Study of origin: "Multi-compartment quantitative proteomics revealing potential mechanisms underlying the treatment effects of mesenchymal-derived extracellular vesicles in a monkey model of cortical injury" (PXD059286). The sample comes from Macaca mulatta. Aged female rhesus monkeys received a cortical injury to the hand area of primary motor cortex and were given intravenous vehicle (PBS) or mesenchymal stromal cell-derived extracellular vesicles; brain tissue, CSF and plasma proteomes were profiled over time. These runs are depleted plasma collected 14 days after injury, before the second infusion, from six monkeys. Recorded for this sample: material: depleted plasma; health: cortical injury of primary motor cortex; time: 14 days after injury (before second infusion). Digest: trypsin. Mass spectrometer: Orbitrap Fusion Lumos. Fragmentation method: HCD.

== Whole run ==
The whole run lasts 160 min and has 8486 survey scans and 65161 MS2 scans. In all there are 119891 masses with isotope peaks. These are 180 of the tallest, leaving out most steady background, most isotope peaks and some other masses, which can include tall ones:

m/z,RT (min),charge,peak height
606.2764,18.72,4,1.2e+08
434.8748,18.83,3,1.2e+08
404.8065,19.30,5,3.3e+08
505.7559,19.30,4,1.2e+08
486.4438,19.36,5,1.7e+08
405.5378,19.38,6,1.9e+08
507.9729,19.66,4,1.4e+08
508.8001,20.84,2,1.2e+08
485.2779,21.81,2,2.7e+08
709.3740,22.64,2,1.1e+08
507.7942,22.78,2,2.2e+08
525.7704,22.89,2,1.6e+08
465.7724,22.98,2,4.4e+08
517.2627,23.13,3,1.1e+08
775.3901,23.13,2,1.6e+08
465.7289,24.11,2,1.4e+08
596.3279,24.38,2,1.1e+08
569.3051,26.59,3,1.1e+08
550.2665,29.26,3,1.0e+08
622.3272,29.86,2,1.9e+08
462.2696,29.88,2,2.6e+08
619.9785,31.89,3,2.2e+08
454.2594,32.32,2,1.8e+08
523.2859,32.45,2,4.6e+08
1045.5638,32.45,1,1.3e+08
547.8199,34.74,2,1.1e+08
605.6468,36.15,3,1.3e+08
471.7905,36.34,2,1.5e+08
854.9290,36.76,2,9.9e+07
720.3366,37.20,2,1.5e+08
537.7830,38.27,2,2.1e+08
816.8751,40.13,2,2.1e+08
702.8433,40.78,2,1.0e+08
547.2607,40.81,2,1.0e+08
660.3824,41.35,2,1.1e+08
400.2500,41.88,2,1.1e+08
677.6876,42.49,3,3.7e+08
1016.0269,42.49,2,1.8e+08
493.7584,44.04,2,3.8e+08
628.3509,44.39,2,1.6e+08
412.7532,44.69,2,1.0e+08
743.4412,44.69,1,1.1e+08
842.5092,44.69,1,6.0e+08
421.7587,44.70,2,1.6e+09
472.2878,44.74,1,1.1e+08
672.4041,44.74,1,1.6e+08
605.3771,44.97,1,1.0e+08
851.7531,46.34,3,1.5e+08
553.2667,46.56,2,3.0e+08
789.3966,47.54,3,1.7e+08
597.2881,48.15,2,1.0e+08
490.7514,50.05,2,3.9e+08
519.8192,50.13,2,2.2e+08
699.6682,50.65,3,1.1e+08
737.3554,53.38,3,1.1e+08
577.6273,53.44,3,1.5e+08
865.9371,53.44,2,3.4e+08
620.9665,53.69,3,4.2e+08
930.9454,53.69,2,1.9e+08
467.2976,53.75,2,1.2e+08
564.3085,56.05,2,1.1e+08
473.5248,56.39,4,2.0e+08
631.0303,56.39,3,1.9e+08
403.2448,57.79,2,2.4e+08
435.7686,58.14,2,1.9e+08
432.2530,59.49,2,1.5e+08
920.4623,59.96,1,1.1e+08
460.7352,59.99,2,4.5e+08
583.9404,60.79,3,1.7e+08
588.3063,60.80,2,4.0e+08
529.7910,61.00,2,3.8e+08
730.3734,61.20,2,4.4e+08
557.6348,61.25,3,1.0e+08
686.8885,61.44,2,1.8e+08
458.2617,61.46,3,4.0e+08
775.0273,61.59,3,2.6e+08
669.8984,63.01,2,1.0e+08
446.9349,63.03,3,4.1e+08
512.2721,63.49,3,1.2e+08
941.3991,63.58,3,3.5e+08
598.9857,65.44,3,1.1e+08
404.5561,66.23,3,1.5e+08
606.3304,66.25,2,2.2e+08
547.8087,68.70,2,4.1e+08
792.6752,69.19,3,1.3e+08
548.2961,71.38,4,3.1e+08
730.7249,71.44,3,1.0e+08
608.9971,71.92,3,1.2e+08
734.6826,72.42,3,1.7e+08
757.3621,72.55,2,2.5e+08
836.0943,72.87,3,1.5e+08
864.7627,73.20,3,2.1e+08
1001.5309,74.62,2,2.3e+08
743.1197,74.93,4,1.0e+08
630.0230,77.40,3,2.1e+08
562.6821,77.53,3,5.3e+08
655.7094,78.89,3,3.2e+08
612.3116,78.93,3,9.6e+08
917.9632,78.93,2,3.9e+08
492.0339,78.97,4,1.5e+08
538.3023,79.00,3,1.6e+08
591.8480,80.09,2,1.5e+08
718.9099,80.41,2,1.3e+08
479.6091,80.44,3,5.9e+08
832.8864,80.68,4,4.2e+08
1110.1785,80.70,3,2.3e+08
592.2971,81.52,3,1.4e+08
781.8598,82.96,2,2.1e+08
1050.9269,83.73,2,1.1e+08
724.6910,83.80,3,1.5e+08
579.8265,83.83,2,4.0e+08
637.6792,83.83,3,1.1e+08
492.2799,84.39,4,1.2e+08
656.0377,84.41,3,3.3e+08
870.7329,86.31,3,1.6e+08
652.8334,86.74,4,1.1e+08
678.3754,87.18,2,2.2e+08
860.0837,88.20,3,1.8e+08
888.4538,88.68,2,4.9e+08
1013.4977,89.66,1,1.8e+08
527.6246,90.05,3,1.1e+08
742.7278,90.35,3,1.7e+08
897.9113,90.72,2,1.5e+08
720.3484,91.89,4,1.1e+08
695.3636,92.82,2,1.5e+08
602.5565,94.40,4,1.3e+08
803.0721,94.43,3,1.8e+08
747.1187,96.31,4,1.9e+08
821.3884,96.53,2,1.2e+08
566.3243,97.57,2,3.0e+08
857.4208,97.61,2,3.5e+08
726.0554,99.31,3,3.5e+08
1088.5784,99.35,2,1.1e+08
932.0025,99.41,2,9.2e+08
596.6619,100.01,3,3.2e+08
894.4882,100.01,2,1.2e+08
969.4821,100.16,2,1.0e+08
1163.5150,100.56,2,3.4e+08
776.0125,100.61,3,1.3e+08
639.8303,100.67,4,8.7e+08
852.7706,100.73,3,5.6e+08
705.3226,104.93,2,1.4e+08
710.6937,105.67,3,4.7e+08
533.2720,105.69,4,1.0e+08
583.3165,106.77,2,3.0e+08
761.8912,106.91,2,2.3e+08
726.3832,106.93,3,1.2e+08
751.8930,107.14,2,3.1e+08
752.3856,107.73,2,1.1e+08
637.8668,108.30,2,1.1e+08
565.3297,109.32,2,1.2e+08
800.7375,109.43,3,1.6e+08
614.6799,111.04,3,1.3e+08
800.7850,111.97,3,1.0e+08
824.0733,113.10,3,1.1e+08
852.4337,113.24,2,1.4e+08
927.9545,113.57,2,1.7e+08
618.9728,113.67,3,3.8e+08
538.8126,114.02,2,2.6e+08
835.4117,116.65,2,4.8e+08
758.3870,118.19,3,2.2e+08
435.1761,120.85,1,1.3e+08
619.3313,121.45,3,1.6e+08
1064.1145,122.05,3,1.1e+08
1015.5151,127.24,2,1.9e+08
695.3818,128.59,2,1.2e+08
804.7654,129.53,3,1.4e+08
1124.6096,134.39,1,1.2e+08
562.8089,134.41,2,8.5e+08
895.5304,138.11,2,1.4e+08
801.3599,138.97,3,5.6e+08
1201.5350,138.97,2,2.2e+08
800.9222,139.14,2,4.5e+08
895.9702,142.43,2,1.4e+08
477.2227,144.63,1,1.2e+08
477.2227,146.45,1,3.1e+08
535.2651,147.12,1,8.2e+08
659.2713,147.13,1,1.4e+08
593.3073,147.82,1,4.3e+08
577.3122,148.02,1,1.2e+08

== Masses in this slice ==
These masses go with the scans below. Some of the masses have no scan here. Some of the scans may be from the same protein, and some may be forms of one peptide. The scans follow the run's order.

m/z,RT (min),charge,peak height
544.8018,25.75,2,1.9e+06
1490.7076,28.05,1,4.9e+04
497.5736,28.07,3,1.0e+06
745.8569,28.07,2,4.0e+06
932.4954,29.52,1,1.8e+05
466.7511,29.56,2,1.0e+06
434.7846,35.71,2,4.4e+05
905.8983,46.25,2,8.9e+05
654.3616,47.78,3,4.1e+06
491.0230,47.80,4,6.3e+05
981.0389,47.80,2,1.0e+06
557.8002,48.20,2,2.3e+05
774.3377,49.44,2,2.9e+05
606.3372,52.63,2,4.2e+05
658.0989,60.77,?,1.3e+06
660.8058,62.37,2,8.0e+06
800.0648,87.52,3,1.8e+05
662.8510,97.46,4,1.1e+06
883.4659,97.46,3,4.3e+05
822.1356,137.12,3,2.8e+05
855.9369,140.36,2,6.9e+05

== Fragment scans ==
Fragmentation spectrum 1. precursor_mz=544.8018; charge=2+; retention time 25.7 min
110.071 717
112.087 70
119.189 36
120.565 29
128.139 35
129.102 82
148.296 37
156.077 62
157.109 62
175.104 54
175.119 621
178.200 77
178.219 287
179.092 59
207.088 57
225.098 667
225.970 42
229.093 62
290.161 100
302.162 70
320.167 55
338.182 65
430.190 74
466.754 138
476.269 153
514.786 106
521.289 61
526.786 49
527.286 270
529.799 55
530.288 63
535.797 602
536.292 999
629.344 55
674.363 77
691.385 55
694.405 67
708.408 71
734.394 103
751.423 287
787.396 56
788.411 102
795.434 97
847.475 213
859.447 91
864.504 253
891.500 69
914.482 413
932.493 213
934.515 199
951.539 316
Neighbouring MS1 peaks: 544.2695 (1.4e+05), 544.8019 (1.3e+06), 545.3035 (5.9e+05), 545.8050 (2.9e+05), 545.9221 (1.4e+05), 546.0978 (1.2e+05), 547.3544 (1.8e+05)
Shortlist: {"HSIGYSIRR": 0.99}
From: Cadherin-5 (CDH5, F6RFA8)
Fragment ions: 175.119 = y1, 694.405 = y5, 751.423 = y6, 864.504 = y7, 951.539 = y8, 476.269 = y8^2+, 225.098 = b2, 338.182 = b3, 914.482 = b8, 157.109 = y1-H2O, 734.394 = y6-NH3, 847.475 = y7-NH3, 934.515 = y8-NH3, 207.088 = b2-H2O, 535.797 = prec-H2O^2+, 536.292 = prec-NH3^2+, 110.071 = immonium H, 112.087 = immonium R-NH3

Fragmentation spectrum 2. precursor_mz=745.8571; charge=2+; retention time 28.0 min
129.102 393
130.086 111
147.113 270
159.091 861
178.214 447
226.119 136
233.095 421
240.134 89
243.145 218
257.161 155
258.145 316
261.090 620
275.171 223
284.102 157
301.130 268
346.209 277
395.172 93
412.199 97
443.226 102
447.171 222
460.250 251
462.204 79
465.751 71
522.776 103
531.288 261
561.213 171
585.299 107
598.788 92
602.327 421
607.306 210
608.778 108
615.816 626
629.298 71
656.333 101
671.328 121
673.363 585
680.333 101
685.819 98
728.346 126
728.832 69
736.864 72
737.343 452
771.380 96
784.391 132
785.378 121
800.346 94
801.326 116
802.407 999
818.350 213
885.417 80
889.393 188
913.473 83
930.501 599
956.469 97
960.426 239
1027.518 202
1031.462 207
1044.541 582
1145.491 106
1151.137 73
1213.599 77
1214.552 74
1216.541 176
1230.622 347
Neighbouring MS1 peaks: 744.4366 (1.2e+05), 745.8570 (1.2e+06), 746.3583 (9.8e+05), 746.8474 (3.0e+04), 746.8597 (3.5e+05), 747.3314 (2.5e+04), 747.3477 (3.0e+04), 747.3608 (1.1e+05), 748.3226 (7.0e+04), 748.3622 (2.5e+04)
Shortlist: {"MEWNKEAAANAQK": 0.99}
From: Cysteine rich secretory protein 3 (CRISP3, F7FY55)
Fragment ions: 147.113 = y1, 275.171 = y2, 346.209 = y3, 460.250 = y4, 531.288 = y5, 602.327 = y6, 673.363 = y7, 802.407 = y8, 930.501 = y9, 465.751 = y9^2+, 1044.541 = y10, 522.776 = y10^2+, 1230.622 = y11, 615.816 = y11^2+, 680.333 = y12^2+, 261.090 = b2, 447.171 = b3, 561.213 = b4, 818.350 = b6, 889.393 = b7, 960.426 = b8, 1031.462 = b9, 1216.541 = b11, 608.778 = b11^2+, 129.102 = y1-H2O, 130.086 = y1-NH3, 257.161 = y2-H2O, 258.145 = y2-NH3, 443.226 = y4-NH3, 585.299 = y6-NH3, 656.333 = y7-NH3, 784.391 = y8-H2O, 785.378 = y8-NH3, 913.473 = y9-NH3, 1027.518 = y10-NH3, 1213.599 = y11-NH3, 607.306 = y11-NH3^2+, 671.328 = y12-H2O^2+, 800.346 = b6-H2O, 801.326 = b6-NH3, 233.095 = a2, 737.343 = prec-NH3^2+, 243.145 = int NK, 301.130 = int WN, 159.091 = immonium W

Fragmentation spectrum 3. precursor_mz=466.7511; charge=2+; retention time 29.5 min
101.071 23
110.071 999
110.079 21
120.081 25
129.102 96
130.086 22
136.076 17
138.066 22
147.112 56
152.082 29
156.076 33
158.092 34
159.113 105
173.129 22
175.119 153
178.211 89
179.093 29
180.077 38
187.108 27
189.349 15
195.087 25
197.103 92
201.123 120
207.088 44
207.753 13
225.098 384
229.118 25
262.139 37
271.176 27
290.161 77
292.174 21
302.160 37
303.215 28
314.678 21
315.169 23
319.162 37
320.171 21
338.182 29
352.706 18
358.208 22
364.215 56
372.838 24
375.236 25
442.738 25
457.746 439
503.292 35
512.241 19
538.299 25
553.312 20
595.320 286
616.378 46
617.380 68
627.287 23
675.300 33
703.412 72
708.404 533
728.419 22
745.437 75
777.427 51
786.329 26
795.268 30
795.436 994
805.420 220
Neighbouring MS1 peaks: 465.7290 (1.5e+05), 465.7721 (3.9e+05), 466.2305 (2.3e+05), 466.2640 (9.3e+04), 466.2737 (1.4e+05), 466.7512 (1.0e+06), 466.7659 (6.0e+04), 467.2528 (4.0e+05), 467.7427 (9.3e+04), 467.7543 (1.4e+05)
Compared with scan 1, this peptide measures about 156.10 Da lighter. The peaks in common include scan 1's b2, b3 and y1. Shifted by that mass: that scan's y5 to 538.299 (y4 here), y6 to 595.320 (y5 here), y7 to 708.404 (y6 here), y8 to 795.436 (y7 here).
Shortlist: {"HSIGYSIR": 0.99}
From: Cadherin-5 (CDH5, F6RFA8)
Fragment ions: 175.119 = y1, 375.236 = y3, 538.299 = y4, 595.320 = y5, 708.404 = y6, 795.436 = y7, 225.098 = b2, 338.182 = b3, 158.092 = y1-NH3, 271.176 = y2-NH3, 358.208 = y3-NH3, 777.427 = y7-H2O, 207.088 = b2-H2O, 320.171 = b3-H2O, 627.287 = b6-H2O, 197.103 = a2, 457.746 = prec-H2O^2+, 173.129 = int SI-CO, 201.123 = int SI, 110.071 = immonium H, 136.076 = immonium Y

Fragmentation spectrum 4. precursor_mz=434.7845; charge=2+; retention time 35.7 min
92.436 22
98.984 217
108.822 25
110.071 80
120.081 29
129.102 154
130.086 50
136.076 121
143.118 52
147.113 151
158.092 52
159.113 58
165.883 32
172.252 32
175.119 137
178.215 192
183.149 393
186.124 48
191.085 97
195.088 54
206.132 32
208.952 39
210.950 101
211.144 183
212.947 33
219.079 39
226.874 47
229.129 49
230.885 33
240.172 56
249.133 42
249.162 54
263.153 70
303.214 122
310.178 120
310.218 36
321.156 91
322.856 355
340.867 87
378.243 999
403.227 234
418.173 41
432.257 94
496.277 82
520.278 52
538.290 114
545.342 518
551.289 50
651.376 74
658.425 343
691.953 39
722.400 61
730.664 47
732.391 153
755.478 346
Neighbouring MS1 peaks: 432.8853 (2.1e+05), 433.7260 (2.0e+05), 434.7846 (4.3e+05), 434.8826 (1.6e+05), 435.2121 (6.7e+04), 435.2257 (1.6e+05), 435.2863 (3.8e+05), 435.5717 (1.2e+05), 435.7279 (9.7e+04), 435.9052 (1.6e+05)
Shortlist: {"IPILEKR": 0.95}
From: Coagulation factor VII (F7, A0A0B4J1C9)
Fragment ions: 175.119 = y1, 303.214 = y2, 432.257 = y3, 545.342 = y4, 658.425 = y5, 755.478 = y6, 378.243 = y6^2+, 211.144 = b2, 158.092 = y1-NH3, 183.149 = a2

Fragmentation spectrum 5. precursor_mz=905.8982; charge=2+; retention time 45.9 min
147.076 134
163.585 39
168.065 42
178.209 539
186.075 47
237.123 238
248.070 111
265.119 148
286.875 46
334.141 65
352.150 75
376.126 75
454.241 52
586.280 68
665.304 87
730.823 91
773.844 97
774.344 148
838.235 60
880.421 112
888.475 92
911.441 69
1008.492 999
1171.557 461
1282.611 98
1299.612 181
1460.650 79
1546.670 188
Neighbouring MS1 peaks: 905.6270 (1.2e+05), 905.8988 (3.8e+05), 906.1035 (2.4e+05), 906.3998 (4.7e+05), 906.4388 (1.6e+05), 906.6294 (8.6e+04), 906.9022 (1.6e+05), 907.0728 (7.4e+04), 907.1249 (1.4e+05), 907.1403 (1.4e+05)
Shortlist: {"TYSC(+57.02)QYPFVRDSC(+57.02)K": 0.99}
From: Cysteine rich secretory protein 3 (CRISP3, F7FY55)
Fragment ions: 665.304 = y5, 911.441 = y7, 1008.492 = y8, 1171.557 = y9, 586.280 = y9^2+, 1299.612 = y10, 1546.670 = y12, 773.844 = y12^2+, 265.119 = b2, 352.150 = b3, 334.141 = b3-H2O, 237.123 = a2, 248.070 = int SC(+57.02), 376.126 = int SC(+57.02)Q, 774.344 = y12^2+ M+1

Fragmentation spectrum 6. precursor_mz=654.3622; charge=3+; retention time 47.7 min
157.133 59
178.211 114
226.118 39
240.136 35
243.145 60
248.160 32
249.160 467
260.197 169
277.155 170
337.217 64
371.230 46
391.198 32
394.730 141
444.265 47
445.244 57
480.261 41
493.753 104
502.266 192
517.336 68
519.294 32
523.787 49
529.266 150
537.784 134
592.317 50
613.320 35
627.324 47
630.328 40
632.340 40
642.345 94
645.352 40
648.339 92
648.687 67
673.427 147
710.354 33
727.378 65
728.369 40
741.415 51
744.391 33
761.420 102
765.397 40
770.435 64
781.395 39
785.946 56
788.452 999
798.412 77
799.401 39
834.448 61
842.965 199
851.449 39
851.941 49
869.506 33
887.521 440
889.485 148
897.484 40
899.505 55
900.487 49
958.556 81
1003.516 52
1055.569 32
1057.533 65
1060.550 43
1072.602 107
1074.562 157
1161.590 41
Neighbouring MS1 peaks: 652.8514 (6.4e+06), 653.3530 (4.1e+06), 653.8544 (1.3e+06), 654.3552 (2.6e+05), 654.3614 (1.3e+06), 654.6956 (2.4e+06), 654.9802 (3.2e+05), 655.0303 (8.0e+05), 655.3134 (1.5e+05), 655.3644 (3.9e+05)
Shortlist: {"YLNKEIQNAVNGVKEIK at M+1": 0.90}
From: Clusterin (CLU, A0A5F7ZJ02)
Fragment ions: 260.197 = y2, 517.336 = y4, 673.427 = y6, 337.217 = y6^2+, 277.155 = b2, 391.198 = b3, 519.294 = b4, 648.339 = b5, 761.420 = b6, 889.485 = b7, 445.244 = b7^2+, 1003.516 = b8, 502.266 = b8^2+, 1074.562 = b9, 537.784 = b9^2+, 371.230 = y3-H2O, 770.435 = y7-NH3, 869.506 = y8-NH3, 630.328 = b5-H2O, 744.391 = b6-NH3, 493.753 = b8-NH3^2+, 1057.533 = b9-NH3, 529.266 = b9-NH3^2+, 249.160 = a2, 243.145 = int NK

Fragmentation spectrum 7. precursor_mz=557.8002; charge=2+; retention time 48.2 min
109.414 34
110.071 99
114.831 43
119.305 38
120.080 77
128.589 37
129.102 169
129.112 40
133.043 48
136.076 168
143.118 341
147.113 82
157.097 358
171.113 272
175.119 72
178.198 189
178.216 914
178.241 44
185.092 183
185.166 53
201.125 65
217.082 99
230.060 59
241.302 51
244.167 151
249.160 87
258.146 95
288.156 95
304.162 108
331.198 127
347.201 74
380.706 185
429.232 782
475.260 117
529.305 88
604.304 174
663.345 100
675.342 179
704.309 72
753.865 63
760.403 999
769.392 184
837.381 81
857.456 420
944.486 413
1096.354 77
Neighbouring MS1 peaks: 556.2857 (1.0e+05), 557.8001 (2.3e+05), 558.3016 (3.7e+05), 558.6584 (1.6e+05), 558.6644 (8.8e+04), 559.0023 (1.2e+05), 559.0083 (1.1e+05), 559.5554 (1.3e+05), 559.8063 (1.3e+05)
Shortlist: {"AVSPPASNMLK": 0.99}
From: Cysteine rich secretory protein 3 (CRISP3, F7FY55)
Fragment ions: 147.113 = y1, 663.345 = y6, 760.403 = y7, 380.706 = y7^2+, 857.456 = y8, 429.232 = y8^2+, 944.486 = y9, 171.113 = b2, 258.146 = b3, 129.102 = y1-H2O, 143.118 = a2, 157.097 = int SP-CO, 185.092 = int SP

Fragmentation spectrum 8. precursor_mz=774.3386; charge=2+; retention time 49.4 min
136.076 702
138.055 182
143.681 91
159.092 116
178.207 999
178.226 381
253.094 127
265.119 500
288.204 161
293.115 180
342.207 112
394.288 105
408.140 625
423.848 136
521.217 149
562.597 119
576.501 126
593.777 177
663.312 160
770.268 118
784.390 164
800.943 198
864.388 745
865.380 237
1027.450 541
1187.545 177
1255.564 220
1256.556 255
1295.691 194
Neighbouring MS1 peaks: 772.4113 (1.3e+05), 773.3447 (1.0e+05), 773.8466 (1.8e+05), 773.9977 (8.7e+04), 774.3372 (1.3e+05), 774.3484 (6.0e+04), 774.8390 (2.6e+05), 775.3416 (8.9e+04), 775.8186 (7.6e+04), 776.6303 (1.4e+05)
Shortlist: {"YEDLYSNC(+57.02)ENLK": 0.90}
From: Cysteine rich secretory protein 3 (CRISP3, F7FY55)
Fragment ions: 663.312 = y5, 864.388 = y7, 1027.450 = y8, 1255.564 = y10, 293.115 = b2, 408.140 = b3, 265.119 = a2, 136.076 = immonium Y

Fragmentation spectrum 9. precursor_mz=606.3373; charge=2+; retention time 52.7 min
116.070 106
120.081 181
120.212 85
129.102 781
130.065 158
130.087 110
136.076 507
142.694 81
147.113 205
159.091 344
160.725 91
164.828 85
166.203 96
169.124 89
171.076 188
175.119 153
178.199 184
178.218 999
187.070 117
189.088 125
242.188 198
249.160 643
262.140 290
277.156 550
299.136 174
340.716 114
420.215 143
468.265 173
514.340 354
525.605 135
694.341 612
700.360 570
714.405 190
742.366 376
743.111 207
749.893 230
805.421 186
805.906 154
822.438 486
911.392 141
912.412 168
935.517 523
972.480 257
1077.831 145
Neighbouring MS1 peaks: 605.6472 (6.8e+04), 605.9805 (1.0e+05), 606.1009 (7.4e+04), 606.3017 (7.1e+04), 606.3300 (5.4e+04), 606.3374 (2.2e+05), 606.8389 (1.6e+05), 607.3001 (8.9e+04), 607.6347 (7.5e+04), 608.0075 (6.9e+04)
Shortlist: {"YLLKGEFVDK": 0.99}
From: Cadherin-5 (CDH5, F6RFA8)
Fragment ions: 147.113 = y1, 262.140 = y2, 694.341 = y6, 822.438 = y7, 935.517 = y8, 468.265 = y8^2+, 277.156 = b2, 129.102 = y1-H2O, 130.087 = y1-NH3, 249.160 = a2, 120.081 = immonium F, 136.076 = immonium Y

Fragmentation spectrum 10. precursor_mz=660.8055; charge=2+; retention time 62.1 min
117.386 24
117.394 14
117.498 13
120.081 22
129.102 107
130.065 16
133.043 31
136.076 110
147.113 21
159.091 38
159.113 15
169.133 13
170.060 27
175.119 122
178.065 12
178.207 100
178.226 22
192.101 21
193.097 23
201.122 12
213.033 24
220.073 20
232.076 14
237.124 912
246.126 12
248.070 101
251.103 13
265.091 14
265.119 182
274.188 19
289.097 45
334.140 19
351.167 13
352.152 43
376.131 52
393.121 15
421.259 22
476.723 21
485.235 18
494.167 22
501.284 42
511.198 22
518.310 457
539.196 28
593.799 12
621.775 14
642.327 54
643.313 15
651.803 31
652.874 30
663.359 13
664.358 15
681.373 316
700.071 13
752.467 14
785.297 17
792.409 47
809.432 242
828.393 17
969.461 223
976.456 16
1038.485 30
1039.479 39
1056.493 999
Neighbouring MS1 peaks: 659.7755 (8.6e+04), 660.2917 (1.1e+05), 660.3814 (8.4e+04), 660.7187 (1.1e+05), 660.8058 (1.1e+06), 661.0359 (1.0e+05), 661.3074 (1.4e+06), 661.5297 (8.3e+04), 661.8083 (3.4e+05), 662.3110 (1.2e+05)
Relative to scan 5, the neutral mass is about 490.19 Da lighter. Shared peaks include that scan's b2 and b3. Moved by the same mass: that scan's y5 to 175.119 (y1 here), y7 to 421.259 (y3 here), y8 to 518.310 (y4 here), y9 to 681.373 (y5 here), y10 to 809.432 (y6 here).
Shortlist: {"TYSC(+57.02)QYPFVR": 0.99}
From: Cysteine rich secretory protein 3 (CRISP3, F7FY55)
Fragment ions: 175.119 = y1, 274.188 = y2, 421.259 = y3, 518.310 = y4, 681.373 = y5, 809.432 = y6, 969.461 = y7, 485.235 = y7^2+, 1056.493 = y8, 265.119 = b2, 352.152 = b3, 501.284 = y4-NH3, 792.409 = y6-NH3, 476.723 = y7-NH3^2+, 1038.485 = y8-H2O, 334.140 = b3-H2O, 494.167 = b4-H2O, 785.297 = b6-H2O, 237.124 = a2, 651.803 = prec-H2O^2+, 220.073 = int SC(+57.02)-CO, 248.070 = int SC(+57.02), 251.103 = int YS, 289.097 = int C(+57.02)Q, 376.131 = int SC(+57.02)Q, 539.196 = int YSC(+57.02)Q, 120.081 = immonium F, 133.043 = immonium C(cam), 136.076 = immonium Y

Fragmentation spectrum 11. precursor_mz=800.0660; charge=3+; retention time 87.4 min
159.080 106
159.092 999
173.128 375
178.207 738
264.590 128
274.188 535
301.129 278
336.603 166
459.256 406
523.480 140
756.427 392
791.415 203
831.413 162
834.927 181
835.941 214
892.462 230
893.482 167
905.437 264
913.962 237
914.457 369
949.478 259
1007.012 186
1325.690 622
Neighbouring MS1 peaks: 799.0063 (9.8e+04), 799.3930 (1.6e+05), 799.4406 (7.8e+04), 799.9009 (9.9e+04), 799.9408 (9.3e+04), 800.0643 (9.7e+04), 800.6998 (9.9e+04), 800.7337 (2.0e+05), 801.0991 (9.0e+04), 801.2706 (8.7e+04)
Shortlist: {"SLWNAGTSVTC(+57.02)TLNHPSLPSQK": 0.90}
From: Ig-like domain-containing protein (EGK_18624, G7MWV8)
Fragment ions: 459.256 = y4, 756.427 = y7, 893.482 = y8, 791.415 = y14^2+, 834.927 = y15^2+, 913.962 = y17^2+, 949.478 = y18^2+, 905.437 = y17-NH3^2+, 173.128 = a2, 301.129 = int WN, 159.092 = immonium W, 914.457 = y17^2+ M+1

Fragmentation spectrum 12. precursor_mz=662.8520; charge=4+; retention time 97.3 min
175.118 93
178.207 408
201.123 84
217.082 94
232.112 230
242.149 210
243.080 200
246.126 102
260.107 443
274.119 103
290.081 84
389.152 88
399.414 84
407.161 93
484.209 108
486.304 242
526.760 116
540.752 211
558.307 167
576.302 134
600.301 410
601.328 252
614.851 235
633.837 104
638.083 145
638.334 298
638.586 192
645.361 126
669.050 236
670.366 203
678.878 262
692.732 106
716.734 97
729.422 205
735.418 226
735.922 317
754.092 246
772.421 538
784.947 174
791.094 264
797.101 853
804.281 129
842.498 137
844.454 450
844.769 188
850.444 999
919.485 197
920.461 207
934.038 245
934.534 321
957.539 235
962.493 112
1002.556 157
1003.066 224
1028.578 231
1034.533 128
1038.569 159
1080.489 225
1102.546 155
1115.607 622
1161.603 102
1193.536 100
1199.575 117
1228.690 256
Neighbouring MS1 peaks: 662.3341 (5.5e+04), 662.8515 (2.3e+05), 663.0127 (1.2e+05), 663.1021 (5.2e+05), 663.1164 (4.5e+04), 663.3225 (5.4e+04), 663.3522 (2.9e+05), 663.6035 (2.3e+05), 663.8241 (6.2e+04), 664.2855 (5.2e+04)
Shortlist: {"VC(+57.02)ENAAHGQLVLQISAIDKDITPR": 0.99}
From: Cadherin-5 (CDH5, F6RFA8)
Fragment ions: 175.118 = y1, 486.304 = y4, 601.328 = y5, 729.422 = y6, 844.454 = y7, 957.539 = y8, 1028.578 = y9, 1115.607 = y10, 558.307 = y10^2+, 1228.690 = y11, 614.851 = y11^2+, 678.878 = y12^2+, 735.418 = y13^2+, 784.947 = y14^2+, 934.038 = y17^2+, 1002.556 = y18^2+, 754.092 = y21^3+, 797.101 = y22^3+, 850.444 = y23^3+, 638.083 = y23^4+, 260.107 = b2, 389.152 = b3, 484.209 = b9^2+, 1080.489 = b10, 540.752 = b10^2+, 670.366 = y12-NH3^2+, 232.112 = a2, 201.123 = int IS, 242.149 = int QL, 290.081 = int C(+57.02)E, 638.334 = y23^4+ M+1, 638.586 = y23^4+ M+2, 735.922 = y13^2+ M+1, 934.534 = y17^2+ M+1, 1003.066 = y18^2+ M+1

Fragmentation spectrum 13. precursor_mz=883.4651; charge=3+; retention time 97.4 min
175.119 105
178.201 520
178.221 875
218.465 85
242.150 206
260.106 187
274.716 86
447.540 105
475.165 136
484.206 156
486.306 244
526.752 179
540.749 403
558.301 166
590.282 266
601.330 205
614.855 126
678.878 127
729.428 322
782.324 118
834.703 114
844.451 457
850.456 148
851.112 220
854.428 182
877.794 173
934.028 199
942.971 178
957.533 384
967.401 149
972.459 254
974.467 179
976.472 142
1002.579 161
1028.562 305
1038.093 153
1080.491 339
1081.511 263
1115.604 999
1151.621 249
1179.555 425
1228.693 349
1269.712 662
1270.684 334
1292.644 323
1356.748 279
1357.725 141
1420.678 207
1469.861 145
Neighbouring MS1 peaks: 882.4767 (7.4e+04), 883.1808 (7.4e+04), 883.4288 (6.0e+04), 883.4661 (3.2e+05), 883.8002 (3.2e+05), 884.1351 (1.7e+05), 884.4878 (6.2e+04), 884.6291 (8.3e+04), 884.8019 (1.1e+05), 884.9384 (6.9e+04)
The same neutral mass as scan 12, at another charge and at about the same time. Recurring here: that scan's y8, y9, y10, y10^2+, y11, y11^2+, y12^2+ and y17^2+.
Shortlist: {"VC(+57.02)ENAAHGQLVLQISAIDKDITPR": 0.99}
From: Cadherin-5 (CDH5, F6RFA8)
Fragment ions: 175.119 = y1, 486.306 = y4, 601.330 = y5, 729.428 = y6, 844.451 = y7, 957.533 = y8, 1028.562 = y9, 1115.604 = y10, 558.301 = y10^2+, 1228.693 = y11, 614.855 = y11^2+, 1356.748 = y12, 678.878 = y12^2+, 934.028 = y17^2+, 1002.579 = y18^2+, 1038.093 = y19^2+, 260.106 = b2, 782.324 = b7, 967.401 = b9, 484.206 = b9^2+, 1080.491 = b10, 540.749 = b10^2+, 1179.555 = b11, 590.282 = b11^2+, 1292.644 = b12, 877.794 = prec-NH3^3+, 242.150 = int QL

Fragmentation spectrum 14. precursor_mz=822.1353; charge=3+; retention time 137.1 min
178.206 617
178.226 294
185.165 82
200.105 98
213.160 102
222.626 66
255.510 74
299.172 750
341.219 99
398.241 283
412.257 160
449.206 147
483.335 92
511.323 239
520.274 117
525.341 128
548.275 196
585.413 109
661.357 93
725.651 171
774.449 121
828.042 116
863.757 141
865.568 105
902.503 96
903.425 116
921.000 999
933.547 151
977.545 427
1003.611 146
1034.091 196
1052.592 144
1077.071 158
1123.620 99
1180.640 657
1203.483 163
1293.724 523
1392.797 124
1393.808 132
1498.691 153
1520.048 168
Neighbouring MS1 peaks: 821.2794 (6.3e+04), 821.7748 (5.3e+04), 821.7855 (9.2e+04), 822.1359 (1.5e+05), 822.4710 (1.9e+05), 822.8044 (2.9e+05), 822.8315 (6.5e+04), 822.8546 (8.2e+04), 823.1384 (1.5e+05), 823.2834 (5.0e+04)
Shortlist: {"VAQVIIPSTYVLGATNHDIALLR": 0.90}
From: Coagulation factor VII (F7, A0A0B4J1C9)
Fragment ions: 585.413 = y5, 1052.592 = y9, 1123.620 = y10, 1180.640 = y11, 1293.724 = y12, 1392.797 = y13, 921.000 = y17^2+, 977.545 = y18^2+, 1034.091 = y19^2+, 299.172 = b3, 398.241 = b4, 511.323 = b5, 185.165 = int VI-CO, 200.105 = int AQ, 213.160 = int VI, 341.219 = int QVI, 412.257 = int AQVI, 449.206 = int PSTY, 548.275 = int PSTYV, 661.357 = int PSTYVL, 1393.808 = y13 M+1

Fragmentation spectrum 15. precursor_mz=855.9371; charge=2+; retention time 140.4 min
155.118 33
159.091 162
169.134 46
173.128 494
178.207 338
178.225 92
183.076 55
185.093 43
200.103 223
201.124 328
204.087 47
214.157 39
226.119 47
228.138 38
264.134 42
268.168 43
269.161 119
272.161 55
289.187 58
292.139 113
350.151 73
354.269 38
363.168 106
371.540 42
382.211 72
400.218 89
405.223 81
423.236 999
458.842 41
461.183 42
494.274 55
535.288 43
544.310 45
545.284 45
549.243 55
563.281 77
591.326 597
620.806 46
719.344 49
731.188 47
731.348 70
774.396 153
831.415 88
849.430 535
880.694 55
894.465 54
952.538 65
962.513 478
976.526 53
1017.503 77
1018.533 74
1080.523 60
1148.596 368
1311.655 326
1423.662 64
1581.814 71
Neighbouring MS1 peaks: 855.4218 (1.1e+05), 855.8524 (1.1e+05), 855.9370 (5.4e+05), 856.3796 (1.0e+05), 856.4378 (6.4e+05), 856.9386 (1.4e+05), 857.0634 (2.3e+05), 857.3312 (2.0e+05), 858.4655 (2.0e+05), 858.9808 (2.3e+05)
Shortlist: unknown

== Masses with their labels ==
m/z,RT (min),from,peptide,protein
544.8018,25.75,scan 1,HSIGYSIRR,CDH5
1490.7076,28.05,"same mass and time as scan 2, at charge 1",MEWNKEAAANAQK,CRISP3
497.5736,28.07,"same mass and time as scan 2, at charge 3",MEWNKEAAANAQK,CRISP3
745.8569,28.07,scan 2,MEWNKEAAANAQK,CRISP3
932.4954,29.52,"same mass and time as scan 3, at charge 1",HSIGYSIR,CDH5
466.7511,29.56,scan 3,HSIGYSIR,CDH5
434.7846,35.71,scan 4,IPILEKR,Coagulation factor VII (A0A0B4J1C9)
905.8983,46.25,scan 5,TYSC(+57.02)QYPFVRDSC(+57.02)K,CRISP3
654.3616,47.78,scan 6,YLNKEIQNAVNGVKEIK at M+1,CLU
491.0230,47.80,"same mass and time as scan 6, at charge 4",YLNKEIQNAVNGVKEIK at M+1,CLU
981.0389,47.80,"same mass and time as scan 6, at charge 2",YLNKEIQNAVNGVKEIK at M+1,CLU
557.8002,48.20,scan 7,AVSPPASNMLK,CRISP3
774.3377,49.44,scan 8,YEDLYSNC(+57.02)ENLK,CRISP3
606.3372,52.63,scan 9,YLLKGEFVDK,CDH5
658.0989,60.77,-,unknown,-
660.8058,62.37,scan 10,TYSC(+57.02)QYPFVR,CRISP3
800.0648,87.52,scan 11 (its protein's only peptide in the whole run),SLWNAGTSVTC(+57.02)TLNHPSLPSQK,Ig-like domain-containing protein (G7MWV8) (rests on one peptide)
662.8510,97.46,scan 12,VC(+57.02)ENAAHGQLVLQISAIDKDITPR,CDH5
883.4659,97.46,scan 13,VC(+57.02)ENAAHGQLVLQISAIDKDITPR,CDH5
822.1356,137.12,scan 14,VAQVIIPSTYVLGATNHDIALLR,Coagulation factor VII (A0A0B4J1C9)
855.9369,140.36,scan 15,unknown,-

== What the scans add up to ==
- Scans 1, 3, 9, 12 and 13: 4 peptides of Cadherin-5 (CDH5, F6RFA8). These scans cover residues 83-92, 404-412 and 488-511 of its 785 residues.
- Scans 2, 5, 7, 8 and 10: 5 peptides of Cysteine rich secretory protein 3 (CRISP3, F7FY55). These scans cover residues 102-125, 259-270 and 272-285 of its 295 residues.
- Scans 4 and 14: 2 peptides of Coagulation factor VII (F7, A0A0B4J1C9). These scans cover residues 258-264 and 345-367 of its 526 residues.